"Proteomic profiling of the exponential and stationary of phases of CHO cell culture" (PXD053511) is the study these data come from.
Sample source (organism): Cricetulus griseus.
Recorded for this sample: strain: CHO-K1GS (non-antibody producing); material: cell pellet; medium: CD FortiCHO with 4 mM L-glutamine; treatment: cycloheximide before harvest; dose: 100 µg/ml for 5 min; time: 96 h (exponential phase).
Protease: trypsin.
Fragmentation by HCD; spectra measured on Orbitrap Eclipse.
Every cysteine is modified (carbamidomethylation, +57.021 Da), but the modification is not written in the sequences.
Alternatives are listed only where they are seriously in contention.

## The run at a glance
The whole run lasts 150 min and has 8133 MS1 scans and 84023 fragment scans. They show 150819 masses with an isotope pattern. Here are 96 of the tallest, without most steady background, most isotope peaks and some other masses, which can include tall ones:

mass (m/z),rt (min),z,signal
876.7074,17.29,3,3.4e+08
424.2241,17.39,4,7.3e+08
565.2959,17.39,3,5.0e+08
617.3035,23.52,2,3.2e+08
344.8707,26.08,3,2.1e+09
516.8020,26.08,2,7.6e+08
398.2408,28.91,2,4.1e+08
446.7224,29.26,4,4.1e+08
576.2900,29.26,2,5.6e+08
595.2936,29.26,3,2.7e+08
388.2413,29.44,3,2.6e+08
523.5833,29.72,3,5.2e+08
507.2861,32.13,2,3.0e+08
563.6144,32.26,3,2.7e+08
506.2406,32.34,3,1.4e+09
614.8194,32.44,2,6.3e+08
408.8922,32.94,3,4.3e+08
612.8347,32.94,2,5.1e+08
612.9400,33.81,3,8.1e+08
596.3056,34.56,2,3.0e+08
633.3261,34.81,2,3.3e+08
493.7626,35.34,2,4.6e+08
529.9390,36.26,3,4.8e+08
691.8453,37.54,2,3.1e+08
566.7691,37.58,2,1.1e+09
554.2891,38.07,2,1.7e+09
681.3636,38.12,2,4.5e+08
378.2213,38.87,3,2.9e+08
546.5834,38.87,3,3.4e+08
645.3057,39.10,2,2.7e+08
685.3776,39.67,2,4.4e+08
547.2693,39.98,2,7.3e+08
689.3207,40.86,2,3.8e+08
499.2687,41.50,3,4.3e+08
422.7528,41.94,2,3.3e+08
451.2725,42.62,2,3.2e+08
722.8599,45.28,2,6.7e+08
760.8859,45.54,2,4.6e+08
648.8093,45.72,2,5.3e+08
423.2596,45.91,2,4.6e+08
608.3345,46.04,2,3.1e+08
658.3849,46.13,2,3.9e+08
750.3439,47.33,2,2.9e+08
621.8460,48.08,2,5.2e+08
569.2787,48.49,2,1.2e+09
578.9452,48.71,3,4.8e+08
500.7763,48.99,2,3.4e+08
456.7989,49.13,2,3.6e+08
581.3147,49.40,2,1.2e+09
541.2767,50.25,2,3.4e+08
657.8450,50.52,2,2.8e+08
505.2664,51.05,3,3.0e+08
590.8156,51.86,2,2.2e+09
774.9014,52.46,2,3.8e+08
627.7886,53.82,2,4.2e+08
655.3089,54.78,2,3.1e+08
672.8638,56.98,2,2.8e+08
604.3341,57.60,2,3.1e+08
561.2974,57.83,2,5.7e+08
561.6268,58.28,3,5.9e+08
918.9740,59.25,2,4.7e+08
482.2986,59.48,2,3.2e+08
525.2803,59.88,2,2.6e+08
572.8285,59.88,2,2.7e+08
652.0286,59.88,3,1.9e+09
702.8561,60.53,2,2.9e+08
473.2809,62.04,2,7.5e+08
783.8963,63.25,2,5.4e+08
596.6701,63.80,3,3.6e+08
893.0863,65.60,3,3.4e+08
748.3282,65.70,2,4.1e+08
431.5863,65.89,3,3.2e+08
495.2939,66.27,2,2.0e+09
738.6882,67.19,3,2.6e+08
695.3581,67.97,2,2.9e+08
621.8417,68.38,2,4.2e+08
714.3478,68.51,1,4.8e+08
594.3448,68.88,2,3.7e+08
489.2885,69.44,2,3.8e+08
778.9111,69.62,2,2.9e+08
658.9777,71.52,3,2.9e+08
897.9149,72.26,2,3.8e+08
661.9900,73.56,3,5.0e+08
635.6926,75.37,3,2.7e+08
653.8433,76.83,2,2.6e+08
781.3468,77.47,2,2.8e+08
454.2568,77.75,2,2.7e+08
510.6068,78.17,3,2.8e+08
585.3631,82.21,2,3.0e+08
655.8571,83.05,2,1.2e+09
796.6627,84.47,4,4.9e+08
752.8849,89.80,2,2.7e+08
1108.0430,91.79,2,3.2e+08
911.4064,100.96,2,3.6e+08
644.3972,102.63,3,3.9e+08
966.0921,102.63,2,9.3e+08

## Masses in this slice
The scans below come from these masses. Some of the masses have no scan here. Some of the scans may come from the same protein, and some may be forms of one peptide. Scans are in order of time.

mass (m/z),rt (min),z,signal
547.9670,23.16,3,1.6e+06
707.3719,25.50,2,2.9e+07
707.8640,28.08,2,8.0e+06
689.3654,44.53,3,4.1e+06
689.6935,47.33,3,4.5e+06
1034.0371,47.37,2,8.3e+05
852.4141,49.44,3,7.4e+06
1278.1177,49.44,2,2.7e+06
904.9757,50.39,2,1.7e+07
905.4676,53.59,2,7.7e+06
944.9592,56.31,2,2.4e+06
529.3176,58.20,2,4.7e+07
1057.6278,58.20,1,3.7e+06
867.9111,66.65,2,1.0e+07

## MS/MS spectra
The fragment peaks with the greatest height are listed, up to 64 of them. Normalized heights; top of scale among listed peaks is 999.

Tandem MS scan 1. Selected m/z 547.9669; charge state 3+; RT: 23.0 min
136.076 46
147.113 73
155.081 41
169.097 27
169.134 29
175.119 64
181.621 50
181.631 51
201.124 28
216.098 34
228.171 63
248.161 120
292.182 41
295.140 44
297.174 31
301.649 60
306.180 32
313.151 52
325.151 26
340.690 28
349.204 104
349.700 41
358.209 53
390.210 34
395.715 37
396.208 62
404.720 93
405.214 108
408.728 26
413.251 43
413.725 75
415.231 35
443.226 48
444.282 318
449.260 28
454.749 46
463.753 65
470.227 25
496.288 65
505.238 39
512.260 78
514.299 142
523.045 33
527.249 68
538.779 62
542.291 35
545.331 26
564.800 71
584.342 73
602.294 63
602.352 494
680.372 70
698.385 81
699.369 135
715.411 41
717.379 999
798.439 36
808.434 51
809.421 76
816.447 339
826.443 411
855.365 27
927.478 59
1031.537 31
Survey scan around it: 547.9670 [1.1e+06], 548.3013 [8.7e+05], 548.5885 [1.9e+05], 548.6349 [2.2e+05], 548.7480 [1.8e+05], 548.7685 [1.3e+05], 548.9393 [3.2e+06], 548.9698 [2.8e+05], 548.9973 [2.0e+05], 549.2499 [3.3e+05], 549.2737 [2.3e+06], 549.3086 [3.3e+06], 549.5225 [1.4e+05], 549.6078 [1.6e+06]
What it could be: {"VKANTPSQVN[Deamidated]GTPVTK": 0.99}
Source protein: Myb-binding protein 1A isoform X3 (Mybbp1a, A0A9J7GDD4)
Peaks accounted for:
136.076 46 none
147.113 73 y1+
155.081 41 none
169.097 27 none
169.134 29 none
175.119 64 none
181.621 50 none
181.631 51 none
201.124 28 int. VT
216.098 34 int. NT
228.171 63 b2+
248.161 120 y2+
292.182 41 none
295.140 44 int. NTP-H2O
297.174 31 b6-H2O++
301.649 60 none
306.180 32 b6++
313.151 52 int. NTP
325.151 26 none
340.690 28 b7-H2O++
349.204 104 none
349.700 41 b7++
358.209 53 none
390.210 34 none
395.715 37 none
396.208 62 none
404.720 93 b8-H2O++
405.214 108 b8-NH3++
408.728 26 y8++
413.251 43 b4+
413.725 75 b8++
415.231 35 int. KANT
443.226 48 none
444.282 318 y4+
449.260 28 none
454.749 46 b9-NH3++
463.753 65 y9-H2O++
470.227 25 none
496.288 65 b5-H2O+
505.238 39 none
512.260 78 b10-NH3++
514.299 142 b5+
523.045 33 none
527.249 68 int. PSQVN[Deamidated]
538.779 62 none
542.291 35 precursor-NH3+++
545.331 26 y5+
564.800 71 y11++
584.342 73 y6-H2O+
602.294 63 none
602.352 494 y6+
680.372 70 b7-H2O+
698.385 81 b7+
699.369 135 y7-H2O+
715.411 41 none
717.379 999 y7+
798.439 36 y8-H2O+
808.434 51 b8-H2O+
809.421 76 b8-NH3+
816.447 339 y8+
826.443 411 b8+
855.365 27 none
927.478 59 y9-NH3+
1031.537 31 y10+

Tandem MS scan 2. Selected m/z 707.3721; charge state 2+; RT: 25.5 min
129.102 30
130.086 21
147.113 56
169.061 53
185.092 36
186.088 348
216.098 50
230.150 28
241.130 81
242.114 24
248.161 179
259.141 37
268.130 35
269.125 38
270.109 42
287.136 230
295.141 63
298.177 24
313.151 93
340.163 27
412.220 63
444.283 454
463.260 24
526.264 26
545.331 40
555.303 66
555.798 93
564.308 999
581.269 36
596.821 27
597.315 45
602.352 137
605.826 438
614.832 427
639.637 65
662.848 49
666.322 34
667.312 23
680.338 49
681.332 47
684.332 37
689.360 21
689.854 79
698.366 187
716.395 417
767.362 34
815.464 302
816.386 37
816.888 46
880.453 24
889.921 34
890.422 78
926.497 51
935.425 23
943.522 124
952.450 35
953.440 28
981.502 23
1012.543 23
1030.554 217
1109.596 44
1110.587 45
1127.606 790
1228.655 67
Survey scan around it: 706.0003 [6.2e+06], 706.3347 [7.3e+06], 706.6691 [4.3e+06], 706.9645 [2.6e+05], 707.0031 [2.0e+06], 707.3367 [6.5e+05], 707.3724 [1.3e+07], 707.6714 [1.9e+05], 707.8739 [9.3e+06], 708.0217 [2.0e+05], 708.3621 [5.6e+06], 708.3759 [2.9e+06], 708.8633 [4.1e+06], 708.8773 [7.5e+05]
Relative to scan 1, the neutral mass is about 228.15 Da lighter. Shared peaks include that scan's y1+, y2+, y4+, y5+ and y6+.
What it could be: {"ANTPSQVNGTPVTK": 0.99}
Source protein: Myb-binding protein 1A isoform X3 (Mybbp1a, A0A9J7GDD4)
Peaks accounted for:
129.102 30 y1-H2O+
130.086 21 y1-NH3+
147.113 56 y1+
169.061 53 b2-NH3+
185.092 36 int. PS
186.088 348 b2+
216.098 50 int. NT
230.150 28 y2-H2O+
241.130 81 none
242.114 24 none
248.161 179 y2+
259.141 37 a3+
268.130 35 none
269.125 38 b3-H2O+
270.109 42 b3-NH3+
287.136 230 b3+
295.141 63 int. NTP-H2O
298.177 24 int. TPV
313.151 93 int. NTP
340.163 27 none
412.220 63 int. PSQV
444.283 454 y4+
463.260 24 y9-H2O++
526.264 26 int. PSQVN
545.331 40 y5+
555.303 66 y11-H2O++
555.798 93 y11-NH3++
564.308 999 y11++
581.269 36 b6-H2O+
596.821 27 none
597.315 45 none
602.352 137 y6+
605.826 438 y12-H2O++
614.832 427 y12++
639.637 65 none
662.848 49 y13-H2O++
666.322 34 none
667.312 23 none
680.338 49 b7-H2O+
681.332 47 none
684.332 37 none
689.360 21 none
689.854 79 none
698.366 187 precursor-H2O++
716.395 417 y7+
767.362 34 none
815.464 302 y8+
816.386 37 none
816.888 46 none
880.453 24 none
889.921 34 none
890.422 78 none
926.497 51 y9-NH3+
935.425 23 none
943.522 124 y9+
952.450 35 b10-H2O+
953.440 28 b10-NH3+
981.502 23 none
1012.543 23 y10-H2O+
1030.554 217 y10+
1109.596 44 y11-H2O+
1110.587 45 y11-NH3+
1127.606 790 y11+
1228.655 67 y12+

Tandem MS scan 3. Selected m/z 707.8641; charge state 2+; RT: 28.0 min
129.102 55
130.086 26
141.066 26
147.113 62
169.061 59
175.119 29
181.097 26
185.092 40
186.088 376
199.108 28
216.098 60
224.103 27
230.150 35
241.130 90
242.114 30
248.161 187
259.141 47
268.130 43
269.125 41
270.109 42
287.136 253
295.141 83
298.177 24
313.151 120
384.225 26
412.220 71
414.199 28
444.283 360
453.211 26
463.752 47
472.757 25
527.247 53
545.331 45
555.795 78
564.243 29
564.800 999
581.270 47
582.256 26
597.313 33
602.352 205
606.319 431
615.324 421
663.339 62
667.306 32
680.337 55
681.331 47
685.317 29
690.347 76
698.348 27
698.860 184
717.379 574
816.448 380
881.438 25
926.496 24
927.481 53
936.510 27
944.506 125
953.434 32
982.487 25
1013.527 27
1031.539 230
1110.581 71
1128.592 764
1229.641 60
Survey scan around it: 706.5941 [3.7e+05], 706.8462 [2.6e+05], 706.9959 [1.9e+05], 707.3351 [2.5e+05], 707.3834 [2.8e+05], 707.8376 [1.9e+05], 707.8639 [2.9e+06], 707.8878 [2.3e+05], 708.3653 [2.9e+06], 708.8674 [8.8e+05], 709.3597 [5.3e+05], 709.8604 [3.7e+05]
Relative to scan 2, this peptide measures about 0.98 Da heavier. The peaks in common include scan 2's b2+, b3+, y1+, y2+, y4+, y5+ and y6+. Moved by the same mass: scan 2's y7+ to 717.38, y8+ to 816.45, y9+ to 944.51, y10+ to 1031.54, y11+ to 1128.59.
What it could be: {"ANTPSQVN[Deamidated]GTPVTK": 0.99}
Source protein: Myb-binding protein 1A isoform X3 (Mybbp1a, A0A9J7GDD4)
Peaks accounted for:
129.102 55 y1-H2O+
130.086 26 y1-NH3+
141.066 26 none
147.113 62 y1+
169.061 59 b2-NH3+
175.119 29 none
181.097 26 int. TP-H2O
185.092 40 int. PS
186.088 376 b2+
199.108 28 int. TP
216.098 60 int. NT
224.103 27 none
230.150 35 y2-H2O+
241.130 90 none
242.114 30 none
248.161 187 y2+
259.141 47 a3+
268.130 43 none
269.125 41 b3-H2O+
270.109 42 b3-NH3+
287.136 253 b3+
295.141 83 int. NTP-H2O
298.177 24 int. TPV
313.151 120 int. NTP
384.225 26 none
412.220 71 int. PSQV
414.199 28 int. TPSQ
444.283 360 y4+
453.211 26 b5-H2O+
463.752 47 y9-H2O++
472.757 25 y9++
527.247 53 int. PSQVN[Deamidated]
545.331 45 y5+
555.795 78 y11-H2O++
564.243 29 none
564.800 999 y11++
581.270 47 b6-H2O+
582.256 26 b6-NH3+
597.313 33 none
602.352 205 y6+
606.319 431 y12-H2O++
615.324 421 y12++
663.339 62 y13-H2O++
667.306 32 none
680.337 55 b7-H2O+
681.331 47 none
685.317 29 none
690.347 76 none
698.348 27 b7+
698.860 184 precursor-H2O++
717.379 574 y7+
816.448 380 y8+
881.438 25 none
926.496 24 y9-H2O+
927.481 53 y9-NH3+
936.510 27 none
944.506 125 y9+
953.434 32 b10-H2O+
982.487 25 none
1013.527 27 y10-H2O+
1031.539 230 y10+
1110.581 71 y11-H2O+
1128.592 764 y11+
1229.641 60 y12+

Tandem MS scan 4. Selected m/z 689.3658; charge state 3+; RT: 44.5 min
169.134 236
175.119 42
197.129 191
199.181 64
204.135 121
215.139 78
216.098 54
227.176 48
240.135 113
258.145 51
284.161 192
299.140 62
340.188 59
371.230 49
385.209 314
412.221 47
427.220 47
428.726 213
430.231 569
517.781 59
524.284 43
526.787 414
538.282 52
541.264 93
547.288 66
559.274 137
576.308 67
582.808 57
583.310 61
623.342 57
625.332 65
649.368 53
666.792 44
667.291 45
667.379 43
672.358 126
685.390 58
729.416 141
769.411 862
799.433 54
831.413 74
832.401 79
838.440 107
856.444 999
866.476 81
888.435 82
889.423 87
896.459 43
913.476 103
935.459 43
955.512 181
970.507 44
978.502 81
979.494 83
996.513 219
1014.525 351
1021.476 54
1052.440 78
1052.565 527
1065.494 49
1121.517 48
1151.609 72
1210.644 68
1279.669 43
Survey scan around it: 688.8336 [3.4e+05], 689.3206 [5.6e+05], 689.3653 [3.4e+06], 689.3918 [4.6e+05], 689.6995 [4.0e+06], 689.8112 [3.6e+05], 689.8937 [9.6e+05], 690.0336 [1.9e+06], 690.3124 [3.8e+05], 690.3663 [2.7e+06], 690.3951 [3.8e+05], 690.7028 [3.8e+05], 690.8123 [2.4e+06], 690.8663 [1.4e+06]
What it could be: {"EKLSQVNGGTPVSPIEPEGK": 0.99}
Source protein: Myb-binding protein 1A isoform X3 (Mybbp1a, A0A9J7GDD4)
Peaks accounted for:
169.134 236 int. PV-CO
175.119 42 none
197.129 191 int. PV
199.181 64 none
204.135 121 y2+
215.139 78 none
216.098 54 int. SQ
227.176 48 none
240.135 113 b2-H2O+
258.145 51 b2+
284.161 192 int. PVS
299.140 62 none
340.188 59 int. PIE
371.230 49 b3+
385.209 314 y7++
412.221 47 y4-H2O+
427.220 47 int. SPIE
428.726 213 none
430.231 569 y4+
517.781 59 y10-H2O++
524.284 43 none
526.787 414 y10++
538.282 52 none
541.264 93 y5-H2O+
547.288 66 b11-H2O++
559.274 137 y5+
576.308 67 none
582.808 57 none
583.310 61 none
623.342 57 int. PVSPIE
625.332 65 y13-H2O++
649.368 53 none
666.792 44 none
667.291 45 none
667.379 43 b6-H2O+
672.358 126 y6+
685.390 58 b6+
729.416 141 none
769.411 862 y7+
799.433 54 b7+
831.413 74 none
832.401 79 none
838.440 107 b8-H2O+
856.444 999 none
866.476 81 none
888.435 82 none
889.423 87 none
896.459 43 none
913.476 103 b9+
935.459 43 none
955.512 181 y9+
970.507 44 none
978.502 81 none
979.494 83 none
996.513 219 b10-H2O+
1014.525 351 b10+
1021.476 54 none
1052.440 78 none
1052.565 527 y10+
1065.494 49 none
1121.517 48 none
1151.609 72 none
1210.644 68 b12+
1279.669 43 b13-H2O+

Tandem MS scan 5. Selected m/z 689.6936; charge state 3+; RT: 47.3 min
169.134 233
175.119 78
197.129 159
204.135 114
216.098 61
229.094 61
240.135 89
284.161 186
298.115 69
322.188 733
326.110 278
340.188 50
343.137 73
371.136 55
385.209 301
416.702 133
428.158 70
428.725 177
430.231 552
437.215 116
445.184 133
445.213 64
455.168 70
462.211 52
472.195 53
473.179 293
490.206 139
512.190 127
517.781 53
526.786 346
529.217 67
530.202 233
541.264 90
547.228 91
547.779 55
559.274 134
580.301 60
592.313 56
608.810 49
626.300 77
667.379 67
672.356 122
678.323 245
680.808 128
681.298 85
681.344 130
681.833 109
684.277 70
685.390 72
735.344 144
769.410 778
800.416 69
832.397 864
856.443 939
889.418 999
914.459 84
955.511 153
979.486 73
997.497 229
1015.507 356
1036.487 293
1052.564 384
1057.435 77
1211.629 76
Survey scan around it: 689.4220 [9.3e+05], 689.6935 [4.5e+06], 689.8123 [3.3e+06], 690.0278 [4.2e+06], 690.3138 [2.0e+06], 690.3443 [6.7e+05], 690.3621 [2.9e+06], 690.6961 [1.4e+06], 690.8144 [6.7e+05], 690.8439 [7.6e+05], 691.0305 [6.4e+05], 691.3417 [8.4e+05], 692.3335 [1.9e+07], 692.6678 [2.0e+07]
Relative to scan 4, the neutral mass is about 0.98 Da heavier. The peaks in common include scan 4's y4+, y5+, y6+, y7+, y7++, y9+, y10+ and y10++. Moved by the same mass: that scan's b7+ to 800.42, b9+ to 914.46, b10+ to 1015.51, b12+ to 1211.63.
What it could be: {"EKLSQVN[Deamidated]GGTPVSPIEPEGK": 0.99}
Source protein: Myb-binding protein 1A isoform X3 (Mybbp1a, A0A9J7GDD4)
Peaks accounted for:
169.134 233 int. PV-CO
175.119 78 none
197.129 159 int. PV
204.135 114 y2+
216.098 61 int. SQ
229.094 61 none
240.135 89 b2-H2O+
284.161 186 int. PVS
298.115 69 none
322.188 733 none
326.110 278 none
340.188 50 int. PIE
343.137 73 none
371.136 55 none
385.209 301 y7++
416.702 133 none
428.158 70 none
428.725 177 y8++
430.231 552 y4+
437.215 116 none
445.184 133 none
445.213 64 none
455.168 70 none
462.211 52 none
472.195 53 none
473.179 293 none
490.206 139 none
512.190 127 none
517.781 53 y10-H2O++
526.786 346 y10++
529.217 67 none
530.202 233 none
541.264 90 y5-H2O+
547.228 91 none
547.779 55 b11-H2O++
559.274 134 y5+
580.301 60 none
592.313 56 none
608.810 49 none
626.300 77 none
667.379 67 b6-H2O+
672.356 122 y6+
678.323 245 none
680.808 128 none
681.298 85 none
681.344 130 none
681.833 109 none
684.277 70 none
685.390 72 b6+
735.344 144 none
769.410 778 y7+
800.416 69 b7+
832.397 864 none
856.443 939 y8+
889.418 999 none
914.459 84 b9+
955.511 153 y9+
979.486 73 none
997.497 229 b10-H2O+
1015.507 356 b10+
1036.487 293 none
1052.564 384 y10+
1057.435 77 none
1211.629 76 b12+

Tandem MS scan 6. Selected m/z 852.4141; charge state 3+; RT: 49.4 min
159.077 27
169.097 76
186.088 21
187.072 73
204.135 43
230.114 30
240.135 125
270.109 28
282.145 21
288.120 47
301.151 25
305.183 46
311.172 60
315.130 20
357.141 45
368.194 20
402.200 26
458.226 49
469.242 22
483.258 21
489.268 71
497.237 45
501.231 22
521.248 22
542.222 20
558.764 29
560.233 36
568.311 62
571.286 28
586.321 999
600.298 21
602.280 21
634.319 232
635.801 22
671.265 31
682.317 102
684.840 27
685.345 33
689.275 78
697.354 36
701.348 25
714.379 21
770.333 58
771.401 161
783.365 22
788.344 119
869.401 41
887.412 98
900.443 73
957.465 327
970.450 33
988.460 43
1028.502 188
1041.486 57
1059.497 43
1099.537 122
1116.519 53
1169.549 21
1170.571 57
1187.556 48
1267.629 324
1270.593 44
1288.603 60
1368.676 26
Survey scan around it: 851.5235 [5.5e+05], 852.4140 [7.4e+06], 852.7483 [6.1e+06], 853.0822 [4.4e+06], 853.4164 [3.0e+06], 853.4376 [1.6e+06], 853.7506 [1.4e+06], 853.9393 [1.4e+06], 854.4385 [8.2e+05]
What it could be: {"DATSGQEVVTAGATPAAAGEGQPPSTGK": 0.99}
Source protein: Myb-binding protein 1A isoform X3 (Mybbp1a, A0A9J7GDD4)
Peaks accounted for:
159.077 27 a2+
169.097 76 int. PA
186.088 21 int. GQ
187.072 73 b2+
204.135 43 y2+
230.114 30 int. TAG
240.135 125 int. PAA
270.109 28 b3-H2O+
282.145 21 int. PPS
288.120 47 b3+
301.151 25 int. TAGA
305.183 46 y3+
311.172 60 int. PAAA
315.130 20 int. GQE
357.141 45 b4-H2O+
368.194 20 int. PAAAG
402.200 26 none
458.226 49 none
469.242 22 none
483.258 21 none
489.268 71 y5+
497.237 45 int. PAAAGE
501.231 22 none
521.248 22 none
542.222 20 b6-H2O+
558.764 29 none
560.233 36 b6+
568.311 62 y6-H2O+
571.286 28 none
586.321 999 y6+
600.298 21 none
602.280 21 none
634.319 232 y14++
635.801 22 none
671.265 31 b7-H2O+
682.317 102 none
684.840 27 y15++
685.345 33 y15++ 13C
689.275 78 b7+
697.354 36 y7-NH3+
701.348 25 none
714.379 21 y7+
770.333 58 b8-H2O+
771.401 161 y8+
783.365 22 none
788.344 119 b8+
869.401 41 b9-H2O+
887.412 98 b9+
900.443 73 y9+
957.465 327 y10+
970.450 33 b10-H2O+
988.460 43 b10+
1028.502 188 y11+
1041.486 57 b11-H2O+
1059.497 43 b11+
1099.537 122 y12+
1116.519 53 b12+
1169.549 21 b13-H2O+
1170.571 57 y13+
1187.556 48 b13+
1267.629 324 y14+
1270.593 44 b14-H2O+
1288.603 60 b14+
1368.676 26 y15+

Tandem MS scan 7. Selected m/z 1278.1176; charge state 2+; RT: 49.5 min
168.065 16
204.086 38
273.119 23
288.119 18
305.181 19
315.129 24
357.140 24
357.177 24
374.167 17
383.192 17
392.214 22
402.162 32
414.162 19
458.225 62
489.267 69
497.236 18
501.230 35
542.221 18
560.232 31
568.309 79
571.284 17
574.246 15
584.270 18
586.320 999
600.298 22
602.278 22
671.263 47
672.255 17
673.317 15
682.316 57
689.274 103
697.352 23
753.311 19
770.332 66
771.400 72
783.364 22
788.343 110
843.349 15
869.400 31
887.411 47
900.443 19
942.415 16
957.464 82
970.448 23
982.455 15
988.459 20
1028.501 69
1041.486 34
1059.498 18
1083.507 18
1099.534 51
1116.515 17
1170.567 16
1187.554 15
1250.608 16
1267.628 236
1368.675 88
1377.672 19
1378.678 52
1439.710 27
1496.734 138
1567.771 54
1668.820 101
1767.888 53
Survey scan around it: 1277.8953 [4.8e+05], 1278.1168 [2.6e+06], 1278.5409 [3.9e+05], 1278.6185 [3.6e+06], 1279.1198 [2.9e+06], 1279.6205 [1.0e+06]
Same neutral mass as scan 6, in a different charge state and at about the same time. Shared peaks include that scan's y8+, y9+, y10+, y11+, y12+, y13+, y14+ and y15+.
What it could be: {"DATSGQEVVTAGATPAAAGEGQPPSTGK": 0.99}
Source protein: Myb-binding protein 1A isoform X3 (Mybbp1a, A0A9J7GDD4)
Peaks accounted for:
168.065 16 none
204.086 38 none
273.119 23 int. SGQ
288.119 18 b3+
305.181 19 y3+
315.129 24 int. GQE
357.140 24 b4-H2O+
357.177 24 int. QEV
374.167 17 int. TSGQ
383.192 17 int. PPST
392.214 22 y4+
402.162 32 int. SGQE
414.162 19 b5-H2O+
458.225 62 none
489.267 69 y5+
497.236 18 int. PAAAGE
501.230 35 none
542.221 18 b6-H2O+
560.232 31 b6+
568.309 79 y6-H2O+
571.284 17 none
574.246 15 none
584.270 18 none
586.320 999 y6+
600.298 22 none
602.278 22 none
671.263 47 b7-H2O+
672.255 17 none
673.317 15 none
682.316 57 none
689.274 103 b7+
697.352 23 y7-NH3+
753.311 19 none
770.332 66 b8-H2O+
771.400 72 y8+
783.364 22 none
788.343 110 b8+
843.349 15 none
869.400 31 b9-H2O+
887.411 47 b9+
900.443 19 y9+
942.415 16 none
957.464 82 y10+
970.448 23 b10-H2O+
982.455 15 none
988.459 20 b10+
1028.501 69 y11+
1041.486 34 b11-H2O+
1059.498 18 b11+
1083.507 18 none
1099.534 51 y12+
1116.515 17 b12+
1170.567 16 y13+
1187.554 15 b13+
1250.608 16 y14-NH3+
1267.628 236 y14+
1368.675 88 y15+
1377.672 19 none
1378.678 52 none
1439.710 27 y16+
1496.734 138 y17+
1567.771 54 y18+
1668.820 101 y19+
1767.888 53 y20+

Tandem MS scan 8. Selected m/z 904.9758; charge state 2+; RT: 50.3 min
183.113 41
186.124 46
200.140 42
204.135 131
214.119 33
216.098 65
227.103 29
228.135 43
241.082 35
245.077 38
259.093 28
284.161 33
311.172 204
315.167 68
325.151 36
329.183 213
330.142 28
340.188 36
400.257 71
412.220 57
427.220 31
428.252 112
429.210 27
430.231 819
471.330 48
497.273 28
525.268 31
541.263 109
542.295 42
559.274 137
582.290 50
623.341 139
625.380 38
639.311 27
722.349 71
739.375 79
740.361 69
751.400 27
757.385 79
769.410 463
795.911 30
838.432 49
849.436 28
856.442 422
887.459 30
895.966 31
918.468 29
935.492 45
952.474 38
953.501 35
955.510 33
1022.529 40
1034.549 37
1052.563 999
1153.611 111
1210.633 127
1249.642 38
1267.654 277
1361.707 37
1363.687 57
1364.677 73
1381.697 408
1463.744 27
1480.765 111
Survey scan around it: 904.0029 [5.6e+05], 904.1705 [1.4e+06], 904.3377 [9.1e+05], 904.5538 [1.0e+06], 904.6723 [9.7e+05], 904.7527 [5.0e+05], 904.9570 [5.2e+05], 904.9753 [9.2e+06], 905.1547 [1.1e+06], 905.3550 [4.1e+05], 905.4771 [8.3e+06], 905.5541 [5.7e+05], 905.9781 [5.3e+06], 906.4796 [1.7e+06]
Relative to scan 4, this peptide measures about 257.14 Da lighter. The peaks in common include that scan's y2+, y4+, y5+, y7+, y9+ and y10+. Moved by the same mass: scan 4's b6+ to 428.25 (b4+ here), b7+ to 542.30 (b5+ here), b10+ to 757.39 (b8+ here), b12+ to 953.50 (b10+ here).
What it could be: {"LSQVNGGTPVSPIEPEGK": 0.99}
Source protein: Myb-binding protein 1A isoform X3 (Mybbp1a, A0A9J7GDD4)
Peaks accounted for:
183.113 41 b2-H2O+
186.124 46 y2-H2O+
200.140 42 int. QV-CO
204.135 131 y2+
214.119 33 int. VN
216.098 65 int. SQ
227.103 29 int. EP
228.135 43 int. QV
241.082 35 none
245.077 38 none
259.093 28 none
284.161 33 int. PVS
311.172 204 b3-H2O+
315.167 68 y3-H2O+
325.151 36 none
329.183 213 b3+
330.142 28 int. NGGT
340.188 36 int. PIE
400.257 71 a4+
412.220 57 y4-H2O+
427.220 31 int. SPIE
428.252 112 b4+
429.210 27 int. SQVN
430.231 819 y4+
471.330 48 none
497.273 28 none
525.268 31 b5-NH3+
541.263 109 y5-H2O+
542.295 42 b5+
559.274 137 y5+
582.290 50 b6-NH3+
623.341 139 int. PVSPIE
625.380 38 none
639.311 27 b7-NH3+
722.349 71 none
739.375 79 b8-H2O+
740.361 69 b8-NH3+
751.400 27 y7-H2O+
757.385 79 b8+
769.410 463 y7+
795.911 30 y16-H2O++
838.432 49 y8-H2O+
849.436 28 none
856.442 422 y8+
887.459 30 none
895.966 31 precursor-H2O++
918.468 29 none
935.492 45 b10-H2O+
952.474 38 none
953.501 35 b10+
955.510 33 y9+
1022.529 40 b11-H2O+
1034.549 37 y10-H2O+
1052.563 999 y10+
1153.611 111 y11+
1210.633 127 y12+
1249.642 38 y13-H2O+
1267.654 277 y13+
1361.707 37 b14-H2O+
1363.687 57 y14-H2O+
1364.677 73 y14-NH3+
1381.697 408 y14+
1463.744 27 y15-NH3+
1480.765 111 y15+

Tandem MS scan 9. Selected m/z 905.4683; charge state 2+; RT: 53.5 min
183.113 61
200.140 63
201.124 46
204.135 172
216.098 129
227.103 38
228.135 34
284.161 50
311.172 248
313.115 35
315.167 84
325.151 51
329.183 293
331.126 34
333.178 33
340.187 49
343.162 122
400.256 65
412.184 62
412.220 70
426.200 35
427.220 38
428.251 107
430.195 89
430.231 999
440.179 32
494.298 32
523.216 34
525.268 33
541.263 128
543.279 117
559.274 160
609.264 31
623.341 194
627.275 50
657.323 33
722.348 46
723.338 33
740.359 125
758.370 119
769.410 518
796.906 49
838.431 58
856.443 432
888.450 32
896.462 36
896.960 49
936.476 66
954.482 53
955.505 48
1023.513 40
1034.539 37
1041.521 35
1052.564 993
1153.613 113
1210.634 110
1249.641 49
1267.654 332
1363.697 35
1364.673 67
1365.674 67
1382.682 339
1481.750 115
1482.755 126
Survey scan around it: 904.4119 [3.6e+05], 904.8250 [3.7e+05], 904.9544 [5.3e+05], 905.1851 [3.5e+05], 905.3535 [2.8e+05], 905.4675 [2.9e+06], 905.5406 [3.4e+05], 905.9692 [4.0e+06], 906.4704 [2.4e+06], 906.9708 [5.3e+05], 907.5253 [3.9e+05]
Compared with scan 8, the neutral mass is about 0.98 Da heavier. Recurring here: scan 8's y5+, y7+, y8+, y9+, y10+, y11+, y12+ and y13+. Moved by the same mass: that scan's b5+ to 543.28, b8+ to 758.37, b10+ to 954.48, y14+ to 1382.68, y15+ to 1481.75.
What it could be: {"LSQVN[Deamidated]GGTPVSPIEPEGK": 0.99}
Source protein: Myb-binding protein 1A isoform X3 (Mybbp1a, A0A9J7GDD4)
Peaks accounted for:
183.113 61 b2-H2O+
200.140 63 int. QV-CO
201.124 46 b2+
204.135 172 y2+
216.098 129 int. SQ
227.103 38 int. EP
228.135 34 int. QV
284.161 50 int. PVS
311.172 248 b3-H2O+
313.115 35 none
315.167 84 y3-H2O+
325.151 51 none
329.183 293 b3+
331.126 34 int. N[Deamidated]GGT
333.178 33 y3+
340.187 49 int. PIE
343.162 122 int. QVN[Deamidated]
400.256 65 a4+
412.184 62 none
412.220 70 y4-H2O+
426.200 35 none
427.220 38 int. SPIE
428.251 107 b4+
430.195 89 int. SQVN[Deamidated]
430.231 999 y4+
440.179 32 none
494.298 32 int. PVSPI
523.216 34 none
525.268 33 b5-H2O+
541.263 128 y5-H2O+
543.279 117 b5+
559.274 160 y5+
609.264 31 none
623.341 194 int. PVSPIE
627.275 50 none
657.323 33 b7+
722.348 46 none
723.338 33 none
740.359 125 b8-H2O+
758.370 119 b8+
769.410 518 y7+
796.906 49 none
838.431 58 y8-H2O+
856.443 432 y8+
888.450 32 none
896.462 36 precursor-H2O++
896.960 49 precursor-NH3++
936.476 66 b10-H2O+
954.482 53 b10+
955.505 48 y9+
1023.513 40 b11-H2O+
1034.539 37 none
1041.521 35 b11+
1052.564 993 y10+
1153.613 113 y11+
1210.634 110 y12+
1249.641 49 y13-H2O+
1267.654 332 y13+
1363.697 35 none
1364.673 67 y14-H2O+
1365.674 67 y14-H2O+ 13C
1382.682 339 y14+
1481.750 115 y15+
1482.755 126 y15+ 13C

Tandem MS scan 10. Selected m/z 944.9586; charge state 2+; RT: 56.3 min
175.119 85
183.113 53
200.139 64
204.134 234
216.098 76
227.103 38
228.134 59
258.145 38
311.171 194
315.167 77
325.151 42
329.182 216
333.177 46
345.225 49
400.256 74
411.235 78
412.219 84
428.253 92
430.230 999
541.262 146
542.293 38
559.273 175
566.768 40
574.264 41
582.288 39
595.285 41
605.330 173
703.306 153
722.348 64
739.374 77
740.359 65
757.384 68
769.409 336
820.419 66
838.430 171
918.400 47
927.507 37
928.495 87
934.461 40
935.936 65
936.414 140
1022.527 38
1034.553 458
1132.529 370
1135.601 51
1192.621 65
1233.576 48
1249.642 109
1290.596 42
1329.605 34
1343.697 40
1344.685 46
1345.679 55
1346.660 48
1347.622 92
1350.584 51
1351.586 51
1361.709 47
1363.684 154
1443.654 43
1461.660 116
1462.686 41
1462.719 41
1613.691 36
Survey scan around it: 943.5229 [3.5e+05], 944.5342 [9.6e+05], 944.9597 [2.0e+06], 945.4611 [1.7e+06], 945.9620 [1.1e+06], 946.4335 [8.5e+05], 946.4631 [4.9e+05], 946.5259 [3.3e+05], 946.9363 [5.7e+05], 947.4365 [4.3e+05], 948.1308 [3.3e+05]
Compared with scan 8, the neutral mass is about 79.97 Da heavier. Shared peaks include that scan's b3+, b4+, b5+, b8+, y2+, y4+, y5+ and y7+. Moved by the same mass: scan 8's y8+ to 936.41, y10+ to 1132.53, y11+ to 1233.58, y12+ to 1290.60, y13+ to 1347.62.
What it could be: {"LSQVNGGTPVS[Phospho]PIEPEGK": 0.99}
Source protein: Myb-binding protein 1A isoform X3 (Mybbp1a, A0A9J7GDD4)
Peaks accounted for:
175.119 85 none
183.113 53 b2-H2O+
200.139 64 int. QV-CO
204.134 234 y2+
216.098 76 int. SQ
227.103 38 int. EP
228.134 59 int. QV
258.145 38 none
311.171 194 b3-H2O+
315.167 77 y3-H2O+
325.151 42 none
329.182 216 b3+
333.177 46 y3+
345.225 49 none
400.256 74 a4+
411.235 78 none
412.219 84 y4-H2O+
428.253 92 b4+
430.230 999 y4+
541.262 146 y5-H2O+
542.293 38 b5+
559.273 175 y5+
566.768 40 y10++
574.264 41 int. PVS[Phospho]PI
582.288 39 b6-NH3+
595.285 41 none
605.330 173 none
703.306 153 int. PVS[Phospho]PIE
722.348 64 none
739.374 77 b8-H2O+
740.359 65 b8-NH3+
757.384 68 b8+
769.409 336 y7+
820.419 66 none
838.430 171 y8-H3PO4+
918.400 47 y8-H2O+
927.507 37 none
928.495 87 none
934.461 40 none
935.936 65 none
936.414 140 y8+
1022.527 38 b11-H3PO4+
1034.553 458 y10-H3PO4+
1132.529 370 y10+
1135.601 51 y11-H3PO4+
1192.621 65 y12-H3PO4+
1233.576 48 y11+
1249.642 109 y13-H3PO4+
1290.596 42 y12+
1329.605 34 y13-H2O+
1343.697 40 none
1344.685 46 none
1345.679 55 none
1346.660 48 none
1347.622 92 y13+
1350.584 51 none
1351.586 51 none
1361.709 47 b14-H3PO4+
1363.684 154 y14-H3PO4+
1443.654 43 y14-H2O+
1461.660 116 y14+
1462.686 41 none
1462.719 41 none
1613.691 36 none

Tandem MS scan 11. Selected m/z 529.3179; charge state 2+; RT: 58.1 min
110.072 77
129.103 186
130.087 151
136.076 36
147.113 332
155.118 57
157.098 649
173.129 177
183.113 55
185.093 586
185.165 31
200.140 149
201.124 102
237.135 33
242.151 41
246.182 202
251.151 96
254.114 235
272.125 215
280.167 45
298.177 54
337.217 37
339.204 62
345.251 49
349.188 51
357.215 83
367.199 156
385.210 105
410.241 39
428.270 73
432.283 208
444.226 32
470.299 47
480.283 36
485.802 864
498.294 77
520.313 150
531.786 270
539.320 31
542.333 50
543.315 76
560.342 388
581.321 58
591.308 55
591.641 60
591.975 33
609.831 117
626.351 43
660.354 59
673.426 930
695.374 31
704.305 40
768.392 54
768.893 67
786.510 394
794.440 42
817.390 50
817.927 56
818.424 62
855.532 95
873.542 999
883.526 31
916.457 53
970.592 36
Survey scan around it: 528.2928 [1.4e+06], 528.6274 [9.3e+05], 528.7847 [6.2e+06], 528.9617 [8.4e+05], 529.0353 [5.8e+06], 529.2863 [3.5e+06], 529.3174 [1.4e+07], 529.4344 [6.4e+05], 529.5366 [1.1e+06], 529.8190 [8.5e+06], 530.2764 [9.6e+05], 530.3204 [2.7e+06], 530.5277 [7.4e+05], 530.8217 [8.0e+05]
What it could be: {"SPSLLQSVVK": 0.99}
Source protein: Myb-binding protein 1A isoform X3 (Mybbp1a, A0A9J7GDD4)
Peaks accounted for:
110.072 77 none
129.103 186 y1-H2O+
130.087 151 y1-NH3+
136.076 36 none
147.113 332 y1+
155.118 57 none
157.098 649 a2+
173.129 177 int. SL-CO
183.113 55 int. SL-H2O
185.093 586 b2+
185.165 31 none
200.140 149 none
201.124 102 int. SL
237.135 33 none
242.151 41 int. LQ
246.182 202 y2+
251.151 96 none
254.114 235 b3-H2O+
272.125 215 b3+
280.167 45 int. PSL-H2O
298.177 54 int. PSL
337.217 37 y6++
339.204 62 none
345.251 49 y3+
349.188 51 none
357.215 83 a4+
367.199 156 b4-H2O+
385.210 105 b4+
410.241 39 none
428.270 73 y8-H2O++
432.283 208 y4+
444.226 32 none
470.299 47 a5+
480.283 36 b5-H2O+
485.802 864 y9++
498.294 77 b5+
520.313 150 precursor-H2O++
531.786 270 none
539.320 31 int. PSLLQ
542.333 50 y5-H2O+
543.315 76 y5-NH3+
560.342 388 y5+
581.321 58 none
591.308 55 none
591.641 60 none
591.975 33 none
609.831 117 none
626.351 43 b6+
660.354 59 none
673.426 930 y6+
695.374 31 b7-H2O+
704.305 40 none
768.392 54 none
768.893 67 none
786.510 394 y7+
794.440 42 b8-H2O+
817.390 50 none
817.927 56 none
818.424 62 none
855.532 95 y8-H2O+
873.542 999 y8+
883.526 31 none
916.457 53 none
970.592 36 y9+

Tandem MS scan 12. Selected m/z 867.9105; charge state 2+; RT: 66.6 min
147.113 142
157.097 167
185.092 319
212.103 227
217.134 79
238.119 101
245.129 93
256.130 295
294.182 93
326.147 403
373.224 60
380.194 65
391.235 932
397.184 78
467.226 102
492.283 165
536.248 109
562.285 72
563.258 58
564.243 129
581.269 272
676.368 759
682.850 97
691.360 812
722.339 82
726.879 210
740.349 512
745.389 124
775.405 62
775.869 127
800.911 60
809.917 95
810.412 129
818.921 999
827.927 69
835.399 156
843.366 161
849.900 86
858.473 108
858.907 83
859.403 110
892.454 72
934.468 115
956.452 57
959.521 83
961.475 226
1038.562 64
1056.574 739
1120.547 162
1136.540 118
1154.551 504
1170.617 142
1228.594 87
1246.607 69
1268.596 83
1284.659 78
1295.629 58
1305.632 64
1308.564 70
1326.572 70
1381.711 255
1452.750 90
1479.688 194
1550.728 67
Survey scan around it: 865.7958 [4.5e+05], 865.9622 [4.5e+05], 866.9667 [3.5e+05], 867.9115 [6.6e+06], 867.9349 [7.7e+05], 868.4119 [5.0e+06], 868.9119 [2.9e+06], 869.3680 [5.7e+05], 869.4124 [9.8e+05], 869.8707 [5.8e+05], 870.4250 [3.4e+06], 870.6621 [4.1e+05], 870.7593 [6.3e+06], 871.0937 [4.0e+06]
What it could be: {"SPAPNNPTLS[Phospho]PSTPFK": 0.99}
Source protein: Myb-binding protein 1A isoform X3 (Mybbp1a, A0A9J7GDD4)
Peaks accounted for:
147.113 142 y1+
157.097 167 a2+
185.092 319 b2+
212.103 227 int. PN
217.134 79 int. PF-CO
238.119 101 b3-H2O+
245.129 93 int. PF
256.130 295 b3+
294.182 93 y2+
326.147 403 int. PNN
373.224 60 y3-H2O+
380.194 65 int. PAPN
391.235 932 y3+
397.184 78 int. APNN
467.226 102 b5+
492.283 165 y4+
536.248 109 none
562.285 72 y5-NH3+
563.258 58 b6-H2O+
564.243 129 b6-NH3+
581.269 272 b6+
676.368 759 y6+
682.850 97 none
691.360 812 y13-H3PO4++
722.339 82 none
726.879 210 y14-H3PO4++
740.349 512 y13++
745.389 124 y7-H3PO4+
775.405 62 y15-H3PO4++
775.869 127 y14++
800.911 60 none
809.917 95 none
810.412 129 none
818.921 999 precursor-H3PO4++
827.927 69 none
835.399 156 none
843.366 161 y7+
849.900 86 none
858.473 108 y8-H3PO4+
858.907 83 precursor-H2O++
859.403 110 precursor-NH3++
892.454 72 b9+
934.468 115 none
956.452 57 y8+
959.521 83 y9-H3PO4+
961.475 226 b10-H3PO4+
1038.562 64 none
1056.574 739 y10-H3PO4+
1120.547 162 none
1136.540 118 y10-H2O+
1154.551 504 y10+
1170.617 142 y11-H3PO4+
1228.594 87 none
1246.607 69 b13-H3PO4+
1268.596 83 y11+
1284.659 78 y12-H3PO4+
1295.629 58 none
1305.632 64 none
1308.564 70 none
1326.572 70 b13-H2O+
1381.711 255 y13-H3PO4+
1452.750 90 y14-H3PO4+
1479.688 194 y13+
1550.728 67 y14+

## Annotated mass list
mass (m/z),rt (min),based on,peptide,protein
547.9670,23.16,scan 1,VKANTPSQVN[Deamidated]GTPVTK,Mybbp1a
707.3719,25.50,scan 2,ANTPSQVNGTPVTK,Mybbp1a
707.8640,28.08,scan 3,ANTPSQVN[Deamidated]GTPVTK,Mybbp1a
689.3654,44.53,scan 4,EKLSQVNGGTPVSPIEPEGK,Mybbp1a
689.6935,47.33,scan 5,EKLSQVN[Deamidated]GGTPVSPIEPEGK,Mybbp1a
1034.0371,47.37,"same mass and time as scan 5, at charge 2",EKLSQVN[Deamidated]GGTPVSPIEPEGK,Mybbp1a
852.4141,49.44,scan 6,DATSGQEVVTAGATPAAAGEGQPPSTGK,Mybbp1a
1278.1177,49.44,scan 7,DATSGQEVVTAGATPAAAGEGQPPSTGK,Mybbp1a
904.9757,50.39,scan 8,LSQVNGGTPVSPIEPEGK,Mybbp1a
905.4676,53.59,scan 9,LSQVN[Deamidated]GGTPVSPIEPEGK,Mybbp1a
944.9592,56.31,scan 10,LSQVNGGTPVS[Phospho]PIEPEGK,Mybbp1a
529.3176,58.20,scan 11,SPSLLQSVVK,Mybbp1a
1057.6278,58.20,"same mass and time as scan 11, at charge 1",SPSLLQSVVK,Mybbp1a
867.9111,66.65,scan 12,SPAPNNPTLS[Phospho]PSTPFK,Mybbp1a

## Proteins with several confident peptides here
- Scans 1, 2, 3, 4, 5, 6, 7, 8, 9, 10, 11 and 12: 7 peptides of Myb-binding protein 1A isoform X3 (Mybbp1a, A0A9J7GDD4). These scans cover residues 1200-1227, 1233-1264, 1273-1292 and 1326-1335 of its 1347 residues.